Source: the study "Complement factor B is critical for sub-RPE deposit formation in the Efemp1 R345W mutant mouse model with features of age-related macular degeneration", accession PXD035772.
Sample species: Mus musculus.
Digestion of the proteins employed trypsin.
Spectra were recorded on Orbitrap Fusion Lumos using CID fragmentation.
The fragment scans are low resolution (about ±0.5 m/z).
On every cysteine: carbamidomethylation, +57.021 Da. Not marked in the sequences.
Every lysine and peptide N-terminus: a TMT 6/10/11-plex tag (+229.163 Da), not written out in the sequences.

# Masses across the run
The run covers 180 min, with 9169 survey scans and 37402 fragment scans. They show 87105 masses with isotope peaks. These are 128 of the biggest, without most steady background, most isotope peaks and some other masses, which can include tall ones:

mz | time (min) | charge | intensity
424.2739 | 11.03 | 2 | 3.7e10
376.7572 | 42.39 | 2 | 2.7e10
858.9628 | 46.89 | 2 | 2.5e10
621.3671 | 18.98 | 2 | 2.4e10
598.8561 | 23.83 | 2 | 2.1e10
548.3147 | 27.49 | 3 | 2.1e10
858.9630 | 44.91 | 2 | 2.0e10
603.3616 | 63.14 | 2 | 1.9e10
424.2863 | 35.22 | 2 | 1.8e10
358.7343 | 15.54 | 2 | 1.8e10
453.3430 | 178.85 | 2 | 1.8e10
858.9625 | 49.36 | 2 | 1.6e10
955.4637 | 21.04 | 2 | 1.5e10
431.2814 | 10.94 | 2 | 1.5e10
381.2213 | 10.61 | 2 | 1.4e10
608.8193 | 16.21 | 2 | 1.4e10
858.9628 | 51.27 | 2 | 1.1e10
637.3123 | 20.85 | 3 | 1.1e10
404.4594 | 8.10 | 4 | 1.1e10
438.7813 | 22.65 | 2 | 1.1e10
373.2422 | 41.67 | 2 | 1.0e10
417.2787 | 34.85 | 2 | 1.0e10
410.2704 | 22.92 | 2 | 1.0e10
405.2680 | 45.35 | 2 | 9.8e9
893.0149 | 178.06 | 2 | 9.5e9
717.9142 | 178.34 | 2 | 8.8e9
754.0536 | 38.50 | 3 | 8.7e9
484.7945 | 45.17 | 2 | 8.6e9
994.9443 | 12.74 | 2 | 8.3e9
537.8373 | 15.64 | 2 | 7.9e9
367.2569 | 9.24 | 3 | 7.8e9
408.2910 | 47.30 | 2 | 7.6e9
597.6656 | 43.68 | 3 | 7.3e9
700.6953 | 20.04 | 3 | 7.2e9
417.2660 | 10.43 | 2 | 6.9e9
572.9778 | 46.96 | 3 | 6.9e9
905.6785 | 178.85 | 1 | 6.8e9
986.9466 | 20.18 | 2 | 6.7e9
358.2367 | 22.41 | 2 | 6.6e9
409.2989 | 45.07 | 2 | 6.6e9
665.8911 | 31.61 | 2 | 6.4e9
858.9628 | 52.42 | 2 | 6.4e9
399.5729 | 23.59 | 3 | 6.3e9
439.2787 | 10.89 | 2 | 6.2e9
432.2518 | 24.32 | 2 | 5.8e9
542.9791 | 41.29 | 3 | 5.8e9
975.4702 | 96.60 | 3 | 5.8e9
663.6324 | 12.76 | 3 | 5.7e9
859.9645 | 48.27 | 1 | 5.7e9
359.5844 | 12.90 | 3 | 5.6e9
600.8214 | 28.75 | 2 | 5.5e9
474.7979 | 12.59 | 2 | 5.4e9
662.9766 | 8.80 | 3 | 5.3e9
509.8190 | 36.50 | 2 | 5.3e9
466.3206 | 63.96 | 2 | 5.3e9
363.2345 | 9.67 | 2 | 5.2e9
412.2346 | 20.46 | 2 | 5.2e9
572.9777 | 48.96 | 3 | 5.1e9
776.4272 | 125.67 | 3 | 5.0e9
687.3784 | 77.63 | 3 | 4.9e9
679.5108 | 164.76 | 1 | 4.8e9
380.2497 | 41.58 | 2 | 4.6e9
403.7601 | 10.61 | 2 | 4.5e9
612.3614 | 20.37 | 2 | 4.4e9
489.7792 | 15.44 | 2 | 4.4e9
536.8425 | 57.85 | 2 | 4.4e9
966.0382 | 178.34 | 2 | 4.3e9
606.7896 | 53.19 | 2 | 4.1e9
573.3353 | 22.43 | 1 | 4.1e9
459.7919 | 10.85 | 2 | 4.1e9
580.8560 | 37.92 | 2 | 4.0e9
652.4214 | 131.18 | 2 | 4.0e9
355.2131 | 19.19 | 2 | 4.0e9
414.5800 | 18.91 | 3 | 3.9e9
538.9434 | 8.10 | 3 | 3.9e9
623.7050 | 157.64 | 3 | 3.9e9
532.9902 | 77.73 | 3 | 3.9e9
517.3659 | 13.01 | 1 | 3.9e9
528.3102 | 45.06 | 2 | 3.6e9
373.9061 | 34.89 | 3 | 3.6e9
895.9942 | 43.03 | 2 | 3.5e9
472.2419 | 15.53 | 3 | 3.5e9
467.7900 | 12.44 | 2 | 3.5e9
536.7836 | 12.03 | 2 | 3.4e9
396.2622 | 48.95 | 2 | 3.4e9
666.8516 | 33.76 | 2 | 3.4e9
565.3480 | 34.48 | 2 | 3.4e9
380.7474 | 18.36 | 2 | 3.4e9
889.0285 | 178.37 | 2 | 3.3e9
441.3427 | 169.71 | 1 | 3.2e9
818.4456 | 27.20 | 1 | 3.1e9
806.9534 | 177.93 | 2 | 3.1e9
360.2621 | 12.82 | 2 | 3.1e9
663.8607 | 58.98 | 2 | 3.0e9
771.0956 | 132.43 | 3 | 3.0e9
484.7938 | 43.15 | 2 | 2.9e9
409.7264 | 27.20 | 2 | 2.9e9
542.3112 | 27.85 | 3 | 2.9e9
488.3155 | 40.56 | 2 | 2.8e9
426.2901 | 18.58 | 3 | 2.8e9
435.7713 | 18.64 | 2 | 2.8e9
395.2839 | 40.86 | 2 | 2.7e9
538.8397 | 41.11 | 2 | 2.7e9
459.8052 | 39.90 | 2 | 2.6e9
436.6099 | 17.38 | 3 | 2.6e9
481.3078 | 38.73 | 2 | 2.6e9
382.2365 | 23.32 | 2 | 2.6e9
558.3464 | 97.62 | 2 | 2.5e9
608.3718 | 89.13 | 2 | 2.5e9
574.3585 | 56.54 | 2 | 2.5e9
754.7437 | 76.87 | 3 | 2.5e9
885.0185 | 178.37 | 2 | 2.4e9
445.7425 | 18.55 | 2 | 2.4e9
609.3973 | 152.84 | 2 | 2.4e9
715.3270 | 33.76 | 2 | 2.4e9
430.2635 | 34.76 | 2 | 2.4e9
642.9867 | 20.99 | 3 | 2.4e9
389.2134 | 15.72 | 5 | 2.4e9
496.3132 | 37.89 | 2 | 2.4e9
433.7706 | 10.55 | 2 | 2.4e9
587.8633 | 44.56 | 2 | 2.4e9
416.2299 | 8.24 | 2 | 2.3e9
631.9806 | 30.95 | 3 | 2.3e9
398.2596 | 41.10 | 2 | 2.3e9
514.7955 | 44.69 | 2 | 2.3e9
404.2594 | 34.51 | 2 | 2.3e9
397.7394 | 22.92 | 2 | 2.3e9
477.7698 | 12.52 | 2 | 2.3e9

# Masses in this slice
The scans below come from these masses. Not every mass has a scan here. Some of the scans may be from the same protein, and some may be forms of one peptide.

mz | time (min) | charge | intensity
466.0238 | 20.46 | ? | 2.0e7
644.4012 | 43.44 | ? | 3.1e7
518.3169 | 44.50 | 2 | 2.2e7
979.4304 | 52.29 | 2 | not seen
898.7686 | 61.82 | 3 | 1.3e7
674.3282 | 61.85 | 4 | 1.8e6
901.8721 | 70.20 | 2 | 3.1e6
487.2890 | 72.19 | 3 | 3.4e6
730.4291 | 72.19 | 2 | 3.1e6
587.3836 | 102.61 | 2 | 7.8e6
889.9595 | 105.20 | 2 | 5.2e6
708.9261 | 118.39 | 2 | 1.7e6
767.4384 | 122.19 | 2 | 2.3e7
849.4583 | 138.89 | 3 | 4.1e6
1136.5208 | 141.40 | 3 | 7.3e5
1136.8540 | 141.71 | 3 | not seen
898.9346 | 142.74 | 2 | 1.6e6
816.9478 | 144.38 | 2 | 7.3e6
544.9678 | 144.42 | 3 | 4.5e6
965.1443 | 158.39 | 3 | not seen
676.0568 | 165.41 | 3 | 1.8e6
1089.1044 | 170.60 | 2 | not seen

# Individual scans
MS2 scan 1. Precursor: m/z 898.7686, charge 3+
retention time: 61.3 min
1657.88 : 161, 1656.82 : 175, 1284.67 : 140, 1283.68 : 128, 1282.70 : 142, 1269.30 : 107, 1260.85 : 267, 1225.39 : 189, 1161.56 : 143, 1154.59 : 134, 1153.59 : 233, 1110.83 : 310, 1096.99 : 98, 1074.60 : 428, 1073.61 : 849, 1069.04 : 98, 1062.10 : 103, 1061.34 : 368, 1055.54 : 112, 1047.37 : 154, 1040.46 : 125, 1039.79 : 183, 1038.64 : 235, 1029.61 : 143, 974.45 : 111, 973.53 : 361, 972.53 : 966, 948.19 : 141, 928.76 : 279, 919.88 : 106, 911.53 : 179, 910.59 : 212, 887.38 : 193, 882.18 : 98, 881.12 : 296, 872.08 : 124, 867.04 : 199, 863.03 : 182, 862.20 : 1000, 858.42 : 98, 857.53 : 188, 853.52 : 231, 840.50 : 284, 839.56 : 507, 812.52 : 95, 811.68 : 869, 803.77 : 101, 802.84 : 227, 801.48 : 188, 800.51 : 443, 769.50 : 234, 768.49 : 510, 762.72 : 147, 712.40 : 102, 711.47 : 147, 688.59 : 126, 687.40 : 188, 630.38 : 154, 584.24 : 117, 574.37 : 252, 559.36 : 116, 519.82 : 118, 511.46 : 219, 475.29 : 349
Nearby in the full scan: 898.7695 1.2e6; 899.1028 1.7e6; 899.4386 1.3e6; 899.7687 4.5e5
Peaks accounted for: y4 475.29, y10++ 519.82, b3 559.36, y5 574.37, b4 630.38, b5 687.40, y6 711.47, y7 768.49, y7 13C 769.50, b6 800.51, b6 13C 801.48, y15++ 811.68, y8 839.56, y8 13C 840.50, b7 857.53, b7 13C 858.42, y16++ 862.20, y9 910.59, b16++ 928.76, y18++ 948.19, b8 972.53, b8 13C 973.53, y10 1038.64, y10 13C 1039.79, b9-H2O 1055.54, b19++ 1061.34, b9 1073.61, b9 13C 1074.60, b20++ 1110.83, y11 1153.59, y11 13C 1154.59, b22++ 1225.39, b23++ 1260.85, y12 1282.70, y12 13C 1283.68, b11 1284.67, b14 1656.82, b14 13C 1657.88
Shortlist:
1. AEEAGIGDTPNQEDQAAGHVTQAR (confidence 0.99)

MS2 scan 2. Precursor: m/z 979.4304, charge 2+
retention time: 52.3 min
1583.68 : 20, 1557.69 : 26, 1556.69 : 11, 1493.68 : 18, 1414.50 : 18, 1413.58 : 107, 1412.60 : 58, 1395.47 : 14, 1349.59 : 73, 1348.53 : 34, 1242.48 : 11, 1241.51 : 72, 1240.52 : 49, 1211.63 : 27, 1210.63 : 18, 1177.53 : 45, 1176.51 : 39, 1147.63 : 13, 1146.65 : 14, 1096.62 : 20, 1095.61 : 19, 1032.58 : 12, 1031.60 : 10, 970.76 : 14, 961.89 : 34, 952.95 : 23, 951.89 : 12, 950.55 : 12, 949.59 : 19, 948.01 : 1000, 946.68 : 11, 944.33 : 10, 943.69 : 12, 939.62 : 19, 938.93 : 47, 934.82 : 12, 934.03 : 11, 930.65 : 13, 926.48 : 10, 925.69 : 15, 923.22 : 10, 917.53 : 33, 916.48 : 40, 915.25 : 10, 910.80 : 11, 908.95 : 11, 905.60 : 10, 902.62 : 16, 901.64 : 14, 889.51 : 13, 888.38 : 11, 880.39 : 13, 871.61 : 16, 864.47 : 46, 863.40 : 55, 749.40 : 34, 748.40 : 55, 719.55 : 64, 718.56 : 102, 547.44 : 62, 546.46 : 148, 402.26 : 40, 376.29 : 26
Peaks accounted for: y1 376.29, b2 402.26, y3 546.46, y3 13C 547.44, y5 718.56, b5 748.40, b5 13C 749.40, b6 863.40, b9 1240.52, b11 1412.60
Shortlist:
1. GDACDDDM(+15.99)DGDGIK (confidence 0.90)

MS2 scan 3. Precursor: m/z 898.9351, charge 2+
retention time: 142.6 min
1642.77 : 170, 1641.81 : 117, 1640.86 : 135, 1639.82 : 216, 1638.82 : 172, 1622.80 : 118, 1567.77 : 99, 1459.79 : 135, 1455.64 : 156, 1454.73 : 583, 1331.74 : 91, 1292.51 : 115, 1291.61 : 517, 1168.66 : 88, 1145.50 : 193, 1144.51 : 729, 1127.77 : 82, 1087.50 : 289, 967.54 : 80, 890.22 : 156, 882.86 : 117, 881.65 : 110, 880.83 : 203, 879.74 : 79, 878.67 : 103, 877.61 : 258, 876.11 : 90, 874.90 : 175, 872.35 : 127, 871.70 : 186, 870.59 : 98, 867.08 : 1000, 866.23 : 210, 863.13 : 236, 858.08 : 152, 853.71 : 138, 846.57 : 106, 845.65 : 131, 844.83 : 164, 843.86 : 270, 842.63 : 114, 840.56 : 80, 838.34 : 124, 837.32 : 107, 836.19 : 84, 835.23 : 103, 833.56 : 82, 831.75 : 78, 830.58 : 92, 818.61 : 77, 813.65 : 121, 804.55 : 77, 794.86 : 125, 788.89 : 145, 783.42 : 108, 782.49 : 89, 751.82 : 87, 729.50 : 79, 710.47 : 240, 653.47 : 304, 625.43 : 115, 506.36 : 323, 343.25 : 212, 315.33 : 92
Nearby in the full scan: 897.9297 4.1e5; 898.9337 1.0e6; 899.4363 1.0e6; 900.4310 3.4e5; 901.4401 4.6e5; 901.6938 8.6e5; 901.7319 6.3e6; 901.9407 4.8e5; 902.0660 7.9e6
Peaks accounted for: a1 315.33, b1 343.25, b2 506.36, a3 625.43, b3 653.47, b4 710.47, precursor-H2O++ 890.22, b6 967.54, y8 1087.50, y9 1144.51, y9 13C 1145.50, b8 1168.66, y10 1291.61, y10 13C 1292.51, b9 1331.74, y11 1454.73, y11 13C 1455.64, b10 1459.79, b11 1622.80
Shortlist:
1. LYFGPCNSYQYR (confidence 0.99)

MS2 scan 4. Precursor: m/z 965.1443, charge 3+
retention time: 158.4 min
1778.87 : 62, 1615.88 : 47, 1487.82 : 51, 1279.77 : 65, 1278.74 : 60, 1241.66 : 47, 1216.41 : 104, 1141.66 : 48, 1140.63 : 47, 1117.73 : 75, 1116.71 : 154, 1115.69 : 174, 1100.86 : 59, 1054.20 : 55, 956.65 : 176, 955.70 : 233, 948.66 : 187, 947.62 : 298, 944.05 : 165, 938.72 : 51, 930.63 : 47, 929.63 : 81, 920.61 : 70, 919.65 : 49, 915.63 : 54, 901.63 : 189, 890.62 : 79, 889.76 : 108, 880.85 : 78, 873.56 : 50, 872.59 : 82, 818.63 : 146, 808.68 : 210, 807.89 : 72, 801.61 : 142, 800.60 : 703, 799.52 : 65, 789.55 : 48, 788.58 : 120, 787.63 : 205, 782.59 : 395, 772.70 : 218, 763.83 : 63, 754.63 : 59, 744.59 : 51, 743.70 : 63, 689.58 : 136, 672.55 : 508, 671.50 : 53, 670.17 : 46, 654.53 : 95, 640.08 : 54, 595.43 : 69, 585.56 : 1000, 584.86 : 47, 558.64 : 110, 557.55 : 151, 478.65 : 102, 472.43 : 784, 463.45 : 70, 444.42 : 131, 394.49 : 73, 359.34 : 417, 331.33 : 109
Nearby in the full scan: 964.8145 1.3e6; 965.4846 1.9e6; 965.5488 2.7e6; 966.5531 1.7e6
Peaks accounted for: y1-NH3 359.34, y5++ 394.49, y2 463.45, y7++ 478.65, y9++ 640.08, y4-H2O 672.55, b5 743.70, b14++ 772.70, y5 787.63, y5 13C 788.58, b15-H2O++ 799.52, b15++ 808.68, b6 872.59, b6 13C 873.56, b16++ 889.76, a7 901.63, b7 929.63, b7 13C 930.63, y7-NH3 938.72, y7 955.70, y7 13C 956.65, b19++ 1054.20, y8 1115.69, y8 13C 1116.71, b9 1141.66, b22++ 1216.41, y9 1278.74, b13 1487.82, b15 1615.88, b16 1778.87
Shortlist:
1. LLDGDEGPN(+0.98)TGGMGAYCPAPQVSK (confidence 0.60)

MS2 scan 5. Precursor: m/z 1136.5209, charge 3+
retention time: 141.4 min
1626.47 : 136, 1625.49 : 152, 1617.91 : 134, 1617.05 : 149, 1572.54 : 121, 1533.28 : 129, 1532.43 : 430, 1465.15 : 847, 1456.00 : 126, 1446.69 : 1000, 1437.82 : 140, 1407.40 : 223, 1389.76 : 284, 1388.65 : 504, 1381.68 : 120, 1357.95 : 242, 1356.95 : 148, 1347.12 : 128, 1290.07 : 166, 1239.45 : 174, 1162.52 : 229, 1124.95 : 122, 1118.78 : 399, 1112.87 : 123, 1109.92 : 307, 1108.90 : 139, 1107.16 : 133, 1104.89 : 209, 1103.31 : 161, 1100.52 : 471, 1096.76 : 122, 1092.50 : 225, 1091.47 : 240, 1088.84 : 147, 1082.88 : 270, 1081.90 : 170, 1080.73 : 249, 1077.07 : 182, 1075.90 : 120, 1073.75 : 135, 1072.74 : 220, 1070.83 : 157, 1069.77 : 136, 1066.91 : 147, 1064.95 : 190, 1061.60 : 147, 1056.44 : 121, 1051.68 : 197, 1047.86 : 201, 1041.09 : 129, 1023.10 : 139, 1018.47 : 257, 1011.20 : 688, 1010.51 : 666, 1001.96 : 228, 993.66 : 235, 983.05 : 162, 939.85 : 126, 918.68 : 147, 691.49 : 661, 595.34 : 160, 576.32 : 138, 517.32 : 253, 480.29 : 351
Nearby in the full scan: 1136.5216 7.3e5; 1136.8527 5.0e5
Peaks accounted for: y4 480.29, b3 517.32, y10++ 576.32, y5 595.34, y12++ 691.49, y16++ 918.68, y18++ 1010.51, b18++ 1064.95, b8 1091.47, b9 1162.52, y23++ 1290.07, y12 1381.68, b11 1388.65, b11 13C 1389.76, b24++ 1407.40, b25++ 1465.15, y28++ 1532.43
Shortlist:
1. DGDAQNTCAPEPSPEIDTETAIRDDFASR (confidence 0.90)

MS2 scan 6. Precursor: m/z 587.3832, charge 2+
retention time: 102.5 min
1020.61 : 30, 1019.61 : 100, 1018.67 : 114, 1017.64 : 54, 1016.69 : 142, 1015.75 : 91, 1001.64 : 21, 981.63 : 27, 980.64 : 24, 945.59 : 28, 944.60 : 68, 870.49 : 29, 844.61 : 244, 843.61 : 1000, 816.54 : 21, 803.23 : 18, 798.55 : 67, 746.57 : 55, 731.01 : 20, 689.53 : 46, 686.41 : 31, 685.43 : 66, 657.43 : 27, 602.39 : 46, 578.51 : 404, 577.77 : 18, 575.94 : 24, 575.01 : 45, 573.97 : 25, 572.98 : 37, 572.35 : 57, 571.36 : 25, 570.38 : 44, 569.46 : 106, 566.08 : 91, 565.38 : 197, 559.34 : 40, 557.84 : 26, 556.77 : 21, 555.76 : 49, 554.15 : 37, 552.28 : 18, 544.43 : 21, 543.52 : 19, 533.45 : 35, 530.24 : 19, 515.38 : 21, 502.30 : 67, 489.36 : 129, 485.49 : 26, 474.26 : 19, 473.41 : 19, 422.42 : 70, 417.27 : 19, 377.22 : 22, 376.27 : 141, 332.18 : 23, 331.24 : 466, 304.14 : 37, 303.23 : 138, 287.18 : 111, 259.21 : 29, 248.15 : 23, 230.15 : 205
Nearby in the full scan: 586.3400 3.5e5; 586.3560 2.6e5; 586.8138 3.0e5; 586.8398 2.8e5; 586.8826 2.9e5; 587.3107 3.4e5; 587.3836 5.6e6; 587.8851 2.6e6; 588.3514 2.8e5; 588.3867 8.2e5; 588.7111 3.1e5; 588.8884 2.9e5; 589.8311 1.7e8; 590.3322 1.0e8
Peaks accounted for: a1 303.23, b1 331.24, y1 376.27, y1 13C 377.22, y6++ 422.42, y2 489.36, b4 572.35, precursor-H2O++ 578.51, y3 602.39, a5 657.43, b5 685.43, b5 13C 686.41, y4 689.53, y5 746.57, b6 798.55, y6 843.61, y6 13C 844.61
Shortlist:
1. TPGSLLK (confidence 0.99)

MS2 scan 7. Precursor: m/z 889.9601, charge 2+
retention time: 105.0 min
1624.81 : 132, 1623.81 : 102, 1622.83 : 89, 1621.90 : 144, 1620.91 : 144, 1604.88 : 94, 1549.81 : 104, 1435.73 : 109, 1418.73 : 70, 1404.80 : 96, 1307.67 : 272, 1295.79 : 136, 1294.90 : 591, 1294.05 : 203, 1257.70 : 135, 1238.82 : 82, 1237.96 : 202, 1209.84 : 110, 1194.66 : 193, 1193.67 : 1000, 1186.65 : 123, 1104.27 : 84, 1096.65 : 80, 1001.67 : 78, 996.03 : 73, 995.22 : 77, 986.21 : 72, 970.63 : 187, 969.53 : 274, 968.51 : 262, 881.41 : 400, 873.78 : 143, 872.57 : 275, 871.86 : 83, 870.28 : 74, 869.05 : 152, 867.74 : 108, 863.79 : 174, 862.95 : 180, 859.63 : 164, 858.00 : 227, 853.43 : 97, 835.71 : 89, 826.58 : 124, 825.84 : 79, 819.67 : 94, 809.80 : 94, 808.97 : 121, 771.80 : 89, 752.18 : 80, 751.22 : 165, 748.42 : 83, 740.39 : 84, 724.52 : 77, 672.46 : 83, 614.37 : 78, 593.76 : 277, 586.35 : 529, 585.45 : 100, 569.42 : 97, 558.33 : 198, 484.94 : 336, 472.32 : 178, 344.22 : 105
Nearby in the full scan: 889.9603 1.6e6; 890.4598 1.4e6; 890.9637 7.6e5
Peaks accounted for: b1 344.22, b2 472.32, a3 558.33, b3-NH3 569.42, b3 586.35, b5 740.39, precursor-H2O++ 881.41, b7 1001.67, y10 1096.65, b9 1186.65, y11 1193.67, y11 13C 1194.66, b10 1257.70, y12 1307.67, b11 1404.80, y13-NH3 1418.73, y13 1435.73, b13 1604.88
Shortlist:
1. NQNPGFNNAAFISR (confidence 0.99)

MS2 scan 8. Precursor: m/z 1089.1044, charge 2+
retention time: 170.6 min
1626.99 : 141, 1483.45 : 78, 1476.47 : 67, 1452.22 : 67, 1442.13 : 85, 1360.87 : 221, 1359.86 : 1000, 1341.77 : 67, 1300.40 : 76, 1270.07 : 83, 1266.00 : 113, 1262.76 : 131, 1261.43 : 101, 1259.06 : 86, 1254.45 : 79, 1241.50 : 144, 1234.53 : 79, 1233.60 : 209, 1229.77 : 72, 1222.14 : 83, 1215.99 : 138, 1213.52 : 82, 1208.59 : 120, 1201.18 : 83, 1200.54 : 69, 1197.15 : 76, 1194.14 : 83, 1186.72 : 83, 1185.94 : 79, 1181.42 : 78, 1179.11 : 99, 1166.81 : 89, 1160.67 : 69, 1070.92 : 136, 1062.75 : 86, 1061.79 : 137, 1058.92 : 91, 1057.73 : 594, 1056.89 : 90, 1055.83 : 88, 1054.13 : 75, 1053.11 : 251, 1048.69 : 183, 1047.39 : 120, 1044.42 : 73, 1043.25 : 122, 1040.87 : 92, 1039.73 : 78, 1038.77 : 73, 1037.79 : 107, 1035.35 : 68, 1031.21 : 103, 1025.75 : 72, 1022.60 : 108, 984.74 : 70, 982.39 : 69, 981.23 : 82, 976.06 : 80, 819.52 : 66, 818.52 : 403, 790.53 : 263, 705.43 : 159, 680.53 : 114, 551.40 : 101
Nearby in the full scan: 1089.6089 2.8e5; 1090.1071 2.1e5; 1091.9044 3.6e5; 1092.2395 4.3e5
Peaks accounted for: b3 551.40, y10++ 680.53, b5 705.43, y5 or a6 790.53, b6 818.52, b6 13C 819.52, y7 1037.79, y7 13C 1038.77, y9 1262.76, y10-H2O 1341.77, y10 1359.86, y10 13C 1360.87, y13 1626.99
Shortlist:
1. SFSPGLPPQSCSLTLK (confidence 0.90)

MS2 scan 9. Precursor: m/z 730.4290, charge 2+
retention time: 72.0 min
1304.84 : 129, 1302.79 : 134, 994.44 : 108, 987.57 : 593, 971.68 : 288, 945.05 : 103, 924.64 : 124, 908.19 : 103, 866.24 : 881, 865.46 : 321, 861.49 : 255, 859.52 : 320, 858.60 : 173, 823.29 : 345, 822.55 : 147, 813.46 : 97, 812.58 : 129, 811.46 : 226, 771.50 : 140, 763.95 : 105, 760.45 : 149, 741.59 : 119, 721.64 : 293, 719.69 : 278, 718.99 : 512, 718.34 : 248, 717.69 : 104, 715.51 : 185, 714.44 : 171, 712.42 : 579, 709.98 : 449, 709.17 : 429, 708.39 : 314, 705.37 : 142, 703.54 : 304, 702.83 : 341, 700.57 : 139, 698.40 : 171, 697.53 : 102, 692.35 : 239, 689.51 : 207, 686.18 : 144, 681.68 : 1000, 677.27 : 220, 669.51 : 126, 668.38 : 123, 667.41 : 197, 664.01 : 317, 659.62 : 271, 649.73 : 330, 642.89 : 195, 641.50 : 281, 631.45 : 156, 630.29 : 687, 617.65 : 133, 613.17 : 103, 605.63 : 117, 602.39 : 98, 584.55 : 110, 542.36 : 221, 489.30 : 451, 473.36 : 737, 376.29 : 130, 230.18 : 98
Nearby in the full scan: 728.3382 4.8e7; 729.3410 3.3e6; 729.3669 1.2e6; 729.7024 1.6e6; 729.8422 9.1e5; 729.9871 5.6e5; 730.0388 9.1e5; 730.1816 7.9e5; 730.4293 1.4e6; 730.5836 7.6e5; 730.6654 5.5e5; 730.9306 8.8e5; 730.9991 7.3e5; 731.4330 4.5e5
Peaks accounted for: y1 376.29, y2 473.36, b3 489.30, b4 602.39, b5 689.51, y4 700.57, precursor-H2O++ 721.64, b6 760.45, y5 771.50, y6 858.60, b7 859.52, y7 971.68, b8 987.57
Shortlist:
1. SGDISAVQPK (confidence 0.90)

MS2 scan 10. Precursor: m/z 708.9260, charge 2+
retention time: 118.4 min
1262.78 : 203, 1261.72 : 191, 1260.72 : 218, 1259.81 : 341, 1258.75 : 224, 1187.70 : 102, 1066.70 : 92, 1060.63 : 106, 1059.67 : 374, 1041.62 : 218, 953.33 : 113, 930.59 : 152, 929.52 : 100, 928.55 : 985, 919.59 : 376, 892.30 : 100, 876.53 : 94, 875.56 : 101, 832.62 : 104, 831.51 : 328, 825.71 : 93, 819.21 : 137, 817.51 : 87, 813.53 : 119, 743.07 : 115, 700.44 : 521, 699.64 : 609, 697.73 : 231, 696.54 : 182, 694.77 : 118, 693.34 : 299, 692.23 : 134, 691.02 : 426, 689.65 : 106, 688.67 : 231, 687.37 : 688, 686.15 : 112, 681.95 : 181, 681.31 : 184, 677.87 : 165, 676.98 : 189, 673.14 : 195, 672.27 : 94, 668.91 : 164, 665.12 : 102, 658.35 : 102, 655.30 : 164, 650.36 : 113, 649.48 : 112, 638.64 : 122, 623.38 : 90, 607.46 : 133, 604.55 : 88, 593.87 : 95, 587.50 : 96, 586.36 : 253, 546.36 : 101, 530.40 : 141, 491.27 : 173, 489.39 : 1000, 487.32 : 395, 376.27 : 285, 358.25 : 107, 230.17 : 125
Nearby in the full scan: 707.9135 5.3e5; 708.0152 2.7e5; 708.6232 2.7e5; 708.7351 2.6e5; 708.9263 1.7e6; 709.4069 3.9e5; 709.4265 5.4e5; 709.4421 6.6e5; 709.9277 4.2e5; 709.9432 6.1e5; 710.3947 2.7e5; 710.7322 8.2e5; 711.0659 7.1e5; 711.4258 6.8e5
Peaks accounted for: b1 358.25, y1 376.27, b2 487.32, y2 489.39, y7++ 530.40, b3 586.36, b3 13C 587.50, y3 604.55, b5 813.53, y5 831.51, y5 13C 832.62, b6 928.55, b6 13C 929.52, y6 930.59, b7 1041.62, y7 1059.67, y7 13C 1060.63
Shortlist:
1. QEVLNDLK (confidence 0.99)

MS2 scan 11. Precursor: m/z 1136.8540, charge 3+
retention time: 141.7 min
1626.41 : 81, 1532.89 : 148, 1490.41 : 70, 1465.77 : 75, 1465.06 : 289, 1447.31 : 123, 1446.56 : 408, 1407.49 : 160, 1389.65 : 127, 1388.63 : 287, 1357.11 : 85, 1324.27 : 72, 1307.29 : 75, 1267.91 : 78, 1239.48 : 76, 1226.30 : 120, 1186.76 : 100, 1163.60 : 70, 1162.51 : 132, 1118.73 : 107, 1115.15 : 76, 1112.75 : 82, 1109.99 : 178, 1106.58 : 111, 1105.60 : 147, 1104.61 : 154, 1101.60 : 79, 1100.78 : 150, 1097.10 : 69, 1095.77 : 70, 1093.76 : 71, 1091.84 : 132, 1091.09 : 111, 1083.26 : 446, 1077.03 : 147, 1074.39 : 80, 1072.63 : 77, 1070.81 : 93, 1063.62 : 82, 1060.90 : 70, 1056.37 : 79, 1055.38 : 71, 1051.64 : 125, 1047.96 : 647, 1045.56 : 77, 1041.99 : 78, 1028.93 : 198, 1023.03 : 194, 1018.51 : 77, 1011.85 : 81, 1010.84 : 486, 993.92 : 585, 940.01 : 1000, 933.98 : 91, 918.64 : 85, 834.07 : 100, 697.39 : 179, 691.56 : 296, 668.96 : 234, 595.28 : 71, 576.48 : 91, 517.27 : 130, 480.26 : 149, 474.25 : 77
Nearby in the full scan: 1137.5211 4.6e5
Peaks accounted for: y4 480.26, b3 517.27, y10++ 576.48, y5 595.28, y12++ 691.56, y16++ 918.64, y18++ 1010.84, b9 1162.51, b9 13C 1163.60, b11 1388.63, b11 13C 1389.65, b24++ 1407.49, y26++ 1446.56, b25++ 1465.06
Shortlist:
1. DGDAQNTCAPEPSPEIDTETAIRDDFASR as its M+1 isotope (confidence 0.80)
2. DGDAQN(+0.98)TCAPEPSPEIDTETAIRDDFASR (confidence 0.05)

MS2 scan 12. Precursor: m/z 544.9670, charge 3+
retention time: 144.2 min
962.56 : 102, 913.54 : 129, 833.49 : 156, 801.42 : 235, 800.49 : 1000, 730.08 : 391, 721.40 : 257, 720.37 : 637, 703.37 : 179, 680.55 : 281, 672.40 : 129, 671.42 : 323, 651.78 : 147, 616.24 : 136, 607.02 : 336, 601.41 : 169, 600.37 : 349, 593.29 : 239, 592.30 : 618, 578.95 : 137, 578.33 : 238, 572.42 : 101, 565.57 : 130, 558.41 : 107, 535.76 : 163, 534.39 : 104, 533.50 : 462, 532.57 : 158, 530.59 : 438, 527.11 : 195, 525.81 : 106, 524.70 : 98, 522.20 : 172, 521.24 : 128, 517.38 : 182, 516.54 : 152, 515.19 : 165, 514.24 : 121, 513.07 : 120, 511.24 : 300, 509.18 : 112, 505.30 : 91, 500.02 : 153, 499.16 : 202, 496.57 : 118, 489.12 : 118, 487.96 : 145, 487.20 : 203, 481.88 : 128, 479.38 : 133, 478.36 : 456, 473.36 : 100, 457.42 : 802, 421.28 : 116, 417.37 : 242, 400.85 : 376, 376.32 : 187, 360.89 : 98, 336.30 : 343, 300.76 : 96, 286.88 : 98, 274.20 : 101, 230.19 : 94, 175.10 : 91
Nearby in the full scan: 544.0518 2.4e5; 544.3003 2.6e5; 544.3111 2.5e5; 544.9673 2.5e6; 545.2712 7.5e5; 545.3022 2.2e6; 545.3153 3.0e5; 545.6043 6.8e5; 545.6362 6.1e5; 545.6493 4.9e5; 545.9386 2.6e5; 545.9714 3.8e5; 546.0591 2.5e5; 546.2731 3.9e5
Peaks accounted for: y1 175.10, y2 274.20, y6++ 360.89, b5++ 400.85, y7++ 417.37, y3 421.28, b6++ 457.42, y4 478.36, y4 13C 479.38, y8++ 481.88, b2 487.20, y9++ 517.38, b7++ 521.24, a3 572.42, b8++ 578.33, y5 592.30, y5 13C 593.29, b3 600.37, b3 13C 601.41, b9++ 607.02, b4 671.42, b4 13C 672.40, b10++ 680.55, y6 720.37, y6 13C 721.40, b11++ 730.08, b5 800.49, b5 13C 801.42, y7 833.49, b6 913.54, y8 962.56
Shortlist:
1. EQLAELQNGFVR (confidence 0.99)

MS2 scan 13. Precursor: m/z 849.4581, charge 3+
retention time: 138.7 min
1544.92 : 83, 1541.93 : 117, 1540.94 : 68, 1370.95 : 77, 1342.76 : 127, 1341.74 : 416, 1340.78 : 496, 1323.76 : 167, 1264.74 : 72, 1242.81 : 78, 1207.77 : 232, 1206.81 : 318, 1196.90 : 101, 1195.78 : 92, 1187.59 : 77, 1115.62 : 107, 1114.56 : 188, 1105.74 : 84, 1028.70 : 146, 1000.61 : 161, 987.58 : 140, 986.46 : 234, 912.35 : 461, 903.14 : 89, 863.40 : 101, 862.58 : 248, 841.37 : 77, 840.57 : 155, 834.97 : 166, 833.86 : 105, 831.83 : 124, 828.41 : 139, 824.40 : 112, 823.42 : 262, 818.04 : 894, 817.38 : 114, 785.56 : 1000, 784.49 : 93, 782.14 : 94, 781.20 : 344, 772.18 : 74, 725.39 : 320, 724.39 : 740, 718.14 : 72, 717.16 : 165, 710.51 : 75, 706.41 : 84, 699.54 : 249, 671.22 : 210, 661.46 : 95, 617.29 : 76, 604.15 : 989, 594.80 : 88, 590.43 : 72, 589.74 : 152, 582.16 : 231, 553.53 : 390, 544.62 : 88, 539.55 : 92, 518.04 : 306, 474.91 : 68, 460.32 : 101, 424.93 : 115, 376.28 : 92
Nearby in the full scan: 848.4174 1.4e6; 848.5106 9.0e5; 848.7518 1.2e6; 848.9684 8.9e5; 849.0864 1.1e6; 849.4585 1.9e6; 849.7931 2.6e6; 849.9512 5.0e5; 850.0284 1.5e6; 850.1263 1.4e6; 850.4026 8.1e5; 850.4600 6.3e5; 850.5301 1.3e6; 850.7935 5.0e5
Peaks accounted for: b3++ 424.93, b5++ 518.04, b6++ 553.53, b7++ 604.15, y11++ 671.22, y6-H2O 706.41, b9++ 717.16, y6 724.39, y6 13C 725.39, b10-H2O++ 772.18, b10++ 781.20, y7 823.42, y7 13C 824.40, b11++ 862.58, b12-H2O++ 903.14, b12++ 912.35, y8 986.46, y8 13C 987.58, b6 1105.74, y9 1114.56, y9 13C 1115.62, b7 1206.81, b7 13C 1207.77, y11 1340.78, y11 13C 1341.74
Shortlist:
1. KFNVSATPEQYVPYSTTR (confidence 0.90)

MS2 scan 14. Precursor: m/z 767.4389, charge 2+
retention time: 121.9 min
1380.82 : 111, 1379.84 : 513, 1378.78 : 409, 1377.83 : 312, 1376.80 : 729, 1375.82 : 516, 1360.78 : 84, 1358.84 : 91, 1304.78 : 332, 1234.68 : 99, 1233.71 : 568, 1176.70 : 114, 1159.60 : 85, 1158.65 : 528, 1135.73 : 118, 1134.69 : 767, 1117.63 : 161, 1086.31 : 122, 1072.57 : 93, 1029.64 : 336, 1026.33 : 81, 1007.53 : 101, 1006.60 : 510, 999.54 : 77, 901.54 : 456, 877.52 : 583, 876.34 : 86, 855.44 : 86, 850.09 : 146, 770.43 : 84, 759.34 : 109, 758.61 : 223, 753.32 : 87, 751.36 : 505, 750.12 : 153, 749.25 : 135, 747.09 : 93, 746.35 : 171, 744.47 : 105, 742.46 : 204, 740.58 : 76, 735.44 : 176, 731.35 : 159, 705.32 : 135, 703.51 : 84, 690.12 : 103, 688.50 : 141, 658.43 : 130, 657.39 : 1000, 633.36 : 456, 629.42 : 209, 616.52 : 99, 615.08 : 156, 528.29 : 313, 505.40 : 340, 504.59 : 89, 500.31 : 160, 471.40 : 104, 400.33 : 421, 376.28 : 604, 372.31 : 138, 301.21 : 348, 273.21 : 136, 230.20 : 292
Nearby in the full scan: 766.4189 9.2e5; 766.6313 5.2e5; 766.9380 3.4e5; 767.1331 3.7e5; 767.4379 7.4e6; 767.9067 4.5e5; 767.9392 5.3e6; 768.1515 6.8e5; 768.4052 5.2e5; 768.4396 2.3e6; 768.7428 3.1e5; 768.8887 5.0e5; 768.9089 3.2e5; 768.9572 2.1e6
Peaks accounted for: a1 273.21, b1 301.21, a2 372.31, y1 376.28, b2 400.33, a3 500.31, y2 505.40, b3 528.29, a4 629.42, y3 633.36, b4 657.39, b4 13C 658.43, a5 742.46, precursor-H2O++ 758.61, b5 770.43, y5 877.52, b6 901.54, y6 1006.60, y6 13C 1007.53, b7 1029.64, y7-NH3 1117.63, y7 1134.69, y7 13C 1135.73, b8 1158.65, b8 13C 1159.60, y8 1233.71, y8 13C 1234.68
Shortlist:
1. AVQEIMQEK (confidence 0.99)

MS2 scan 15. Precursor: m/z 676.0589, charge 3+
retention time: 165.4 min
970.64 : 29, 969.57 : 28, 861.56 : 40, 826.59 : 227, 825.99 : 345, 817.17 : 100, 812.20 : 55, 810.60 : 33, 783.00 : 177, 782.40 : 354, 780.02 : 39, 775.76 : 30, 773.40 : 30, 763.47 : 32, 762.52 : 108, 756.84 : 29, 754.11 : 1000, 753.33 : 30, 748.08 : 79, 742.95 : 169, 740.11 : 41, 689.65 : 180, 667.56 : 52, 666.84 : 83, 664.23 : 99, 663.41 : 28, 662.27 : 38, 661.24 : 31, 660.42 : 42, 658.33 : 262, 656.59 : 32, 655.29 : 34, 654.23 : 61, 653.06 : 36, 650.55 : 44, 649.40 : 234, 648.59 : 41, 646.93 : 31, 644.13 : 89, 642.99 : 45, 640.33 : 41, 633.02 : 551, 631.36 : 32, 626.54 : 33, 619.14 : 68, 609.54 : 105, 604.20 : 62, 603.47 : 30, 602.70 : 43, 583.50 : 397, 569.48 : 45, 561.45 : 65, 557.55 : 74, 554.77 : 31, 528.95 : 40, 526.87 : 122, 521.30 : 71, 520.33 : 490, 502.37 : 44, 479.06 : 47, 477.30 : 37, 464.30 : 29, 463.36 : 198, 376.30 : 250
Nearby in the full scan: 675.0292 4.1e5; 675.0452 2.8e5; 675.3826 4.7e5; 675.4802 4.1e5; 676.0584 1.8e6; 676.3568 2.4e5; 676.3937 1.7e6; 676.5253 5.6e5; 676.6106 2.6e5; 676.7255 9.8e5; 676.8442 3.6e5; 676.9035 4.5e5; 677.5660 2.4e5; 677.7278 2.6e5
Peaks accounted for: y1 376.30, y2 463.36, y2 13C 464.30, b7++ 477.30, y3-H2O 502.37, y3 520.33, y3 13C 521.30, b8++ 526.87, b9++ 583.50, y4-H2O 631.36, b10++ 633.02, b4 640.33, y4 649.40, y4 13C 650.55, b11++ 689.65, b12++ 754.11, y5 762.52, y5 13C 763.47, y13++ 780.02, b13++ 782.40, b14-H2O++ 817.17, b14++ 825.99, y6 861.56
Shortlist:
1. THDGLAEVLVLEGSK (confidence 0.99)

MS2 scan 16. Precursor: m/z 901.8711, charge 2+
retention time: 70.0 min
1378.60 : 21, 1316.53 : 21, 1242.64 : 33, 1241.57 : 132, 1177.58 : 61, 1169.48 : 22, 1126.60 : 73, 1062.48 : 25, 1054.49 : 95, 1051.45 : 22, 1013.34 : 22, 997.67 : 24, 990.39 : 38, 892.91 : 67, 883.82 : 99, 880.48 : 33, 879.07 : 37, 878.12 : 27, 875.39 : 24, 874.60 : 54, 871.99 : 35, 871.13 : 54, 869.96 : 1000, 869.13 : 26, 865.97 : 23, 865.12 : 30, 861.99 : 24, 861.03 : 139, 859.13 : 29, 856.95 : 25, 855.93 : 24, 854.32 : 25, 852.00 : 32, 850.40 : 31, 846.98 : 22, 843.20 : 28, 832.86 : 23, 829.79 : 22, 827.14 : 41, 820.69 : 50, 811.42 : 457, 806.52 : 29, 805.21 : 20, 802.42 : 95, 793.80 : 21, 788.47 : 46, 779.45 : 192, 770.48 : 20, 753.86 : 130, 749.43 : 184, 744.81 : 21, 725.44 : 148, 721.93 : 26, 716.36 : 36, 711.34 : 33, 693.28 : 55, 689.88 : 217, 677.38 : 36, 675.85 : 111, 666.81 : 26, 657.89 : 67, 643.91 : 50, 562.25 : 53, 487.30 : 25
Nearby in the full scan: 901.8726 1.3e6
Peaks accounted for: b2 487.30, y5 562.25, y6 677.38, b9++ 689.88, b10++ 725.44, b4 749.43, b11++ 753.86, b12-H2O++ 802.42, b12++ 811.42, b5 850.40, y9 1054.49, b7 1126.60, y10 1169.48, b8 1241.57, b8 13C 1242.64, y11 1316.53, b9 1378.60
Shortlist:
1. QEFDTM(+15.99)EDHAGDY (confidence 0.99)

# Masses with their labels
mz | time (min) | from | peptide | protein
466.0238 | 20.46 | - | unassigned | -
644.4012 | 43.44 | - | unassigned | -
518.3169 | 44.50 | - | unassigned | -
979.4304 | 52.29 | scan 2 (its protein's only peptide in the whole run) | GDACDDDM(+15.99)DGDGIK | Thbs4 (rests on one peptide)
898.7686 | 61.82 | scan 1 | AEEAGIGDTPNQEDQAAGHVTQAR | a variant or close relative of Mapt
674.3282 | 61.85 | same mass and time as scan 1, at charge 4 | AEEAGIGDTPNQEDQAAGHVTQAR | a variant or close relative of Mapt
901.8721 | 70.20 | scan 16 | QEFDTM(+15.99)EDHAGDY | Mapt
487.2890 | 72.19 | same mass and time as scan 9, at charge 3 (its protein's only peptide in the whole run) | SGDISAVQPK | Sepsecs (rests on one peptide)
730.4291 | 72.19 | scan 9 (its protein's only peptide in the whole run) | SGDISAVQPK | Sepsecs (rests on one peptide)
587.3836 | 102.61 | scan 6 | TPGSLLK | Amer2
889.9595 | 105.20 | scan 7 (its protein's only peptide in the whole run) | NQNPGFNNAAFISR | Alg11 (rests on one peptide)
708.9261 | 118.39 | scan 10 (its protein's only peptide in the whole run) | QEVLNDLK | Gvin1 (rests on one peptide)
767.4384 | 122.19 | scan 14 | AVQEIMQEK | Gart
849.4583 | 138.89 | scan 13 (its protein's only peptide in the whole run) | KFNVSATPEQYVPYSTTR | Ndufa12 (rests on one peptide)
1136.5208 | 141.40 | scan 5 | DGDAQNTCAPEPSPEIDTETAIRDDFASR | Limch1
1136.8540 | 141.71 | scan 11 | DGDAQNTCAPEPSPEIDTETAIRDDFASR as its M+1 isotope (uncertain) | Limch1
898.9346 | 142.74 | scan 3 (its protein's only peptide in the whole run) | LYFGPCNSYQYR | Fmo2 (rests on one peptide)
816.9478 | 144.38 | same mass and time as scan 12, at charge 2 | EQLAELQNGFVR | Golga2
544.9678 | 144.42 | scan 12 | EQLAELQNGFVR | Golga2
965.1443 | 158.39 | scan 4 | LLDGDEGPN(+0.98)TGGMGAYCPAPQVSK (uncertain) | Gart, if the peptide is right
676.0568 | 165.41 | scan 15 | THDGLAEVLVLEGSK | Amer2
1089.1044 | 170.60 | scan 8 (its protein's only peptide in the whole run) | SFSPGLPPQSCSLTLK | Fitm2 (rests on one peptide)

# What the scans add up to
- Scans 1 and 16: 2 peptides of Microtubule-associated protein tau (Mapt, P10637) or of its close relatives.
- Scans 6 and 15: 2 peptides of APC membrane recruitment protein 2 (Amer2, Q8CCJ4). These scans cover residues 100-114 and 599-605 of its 672 residues.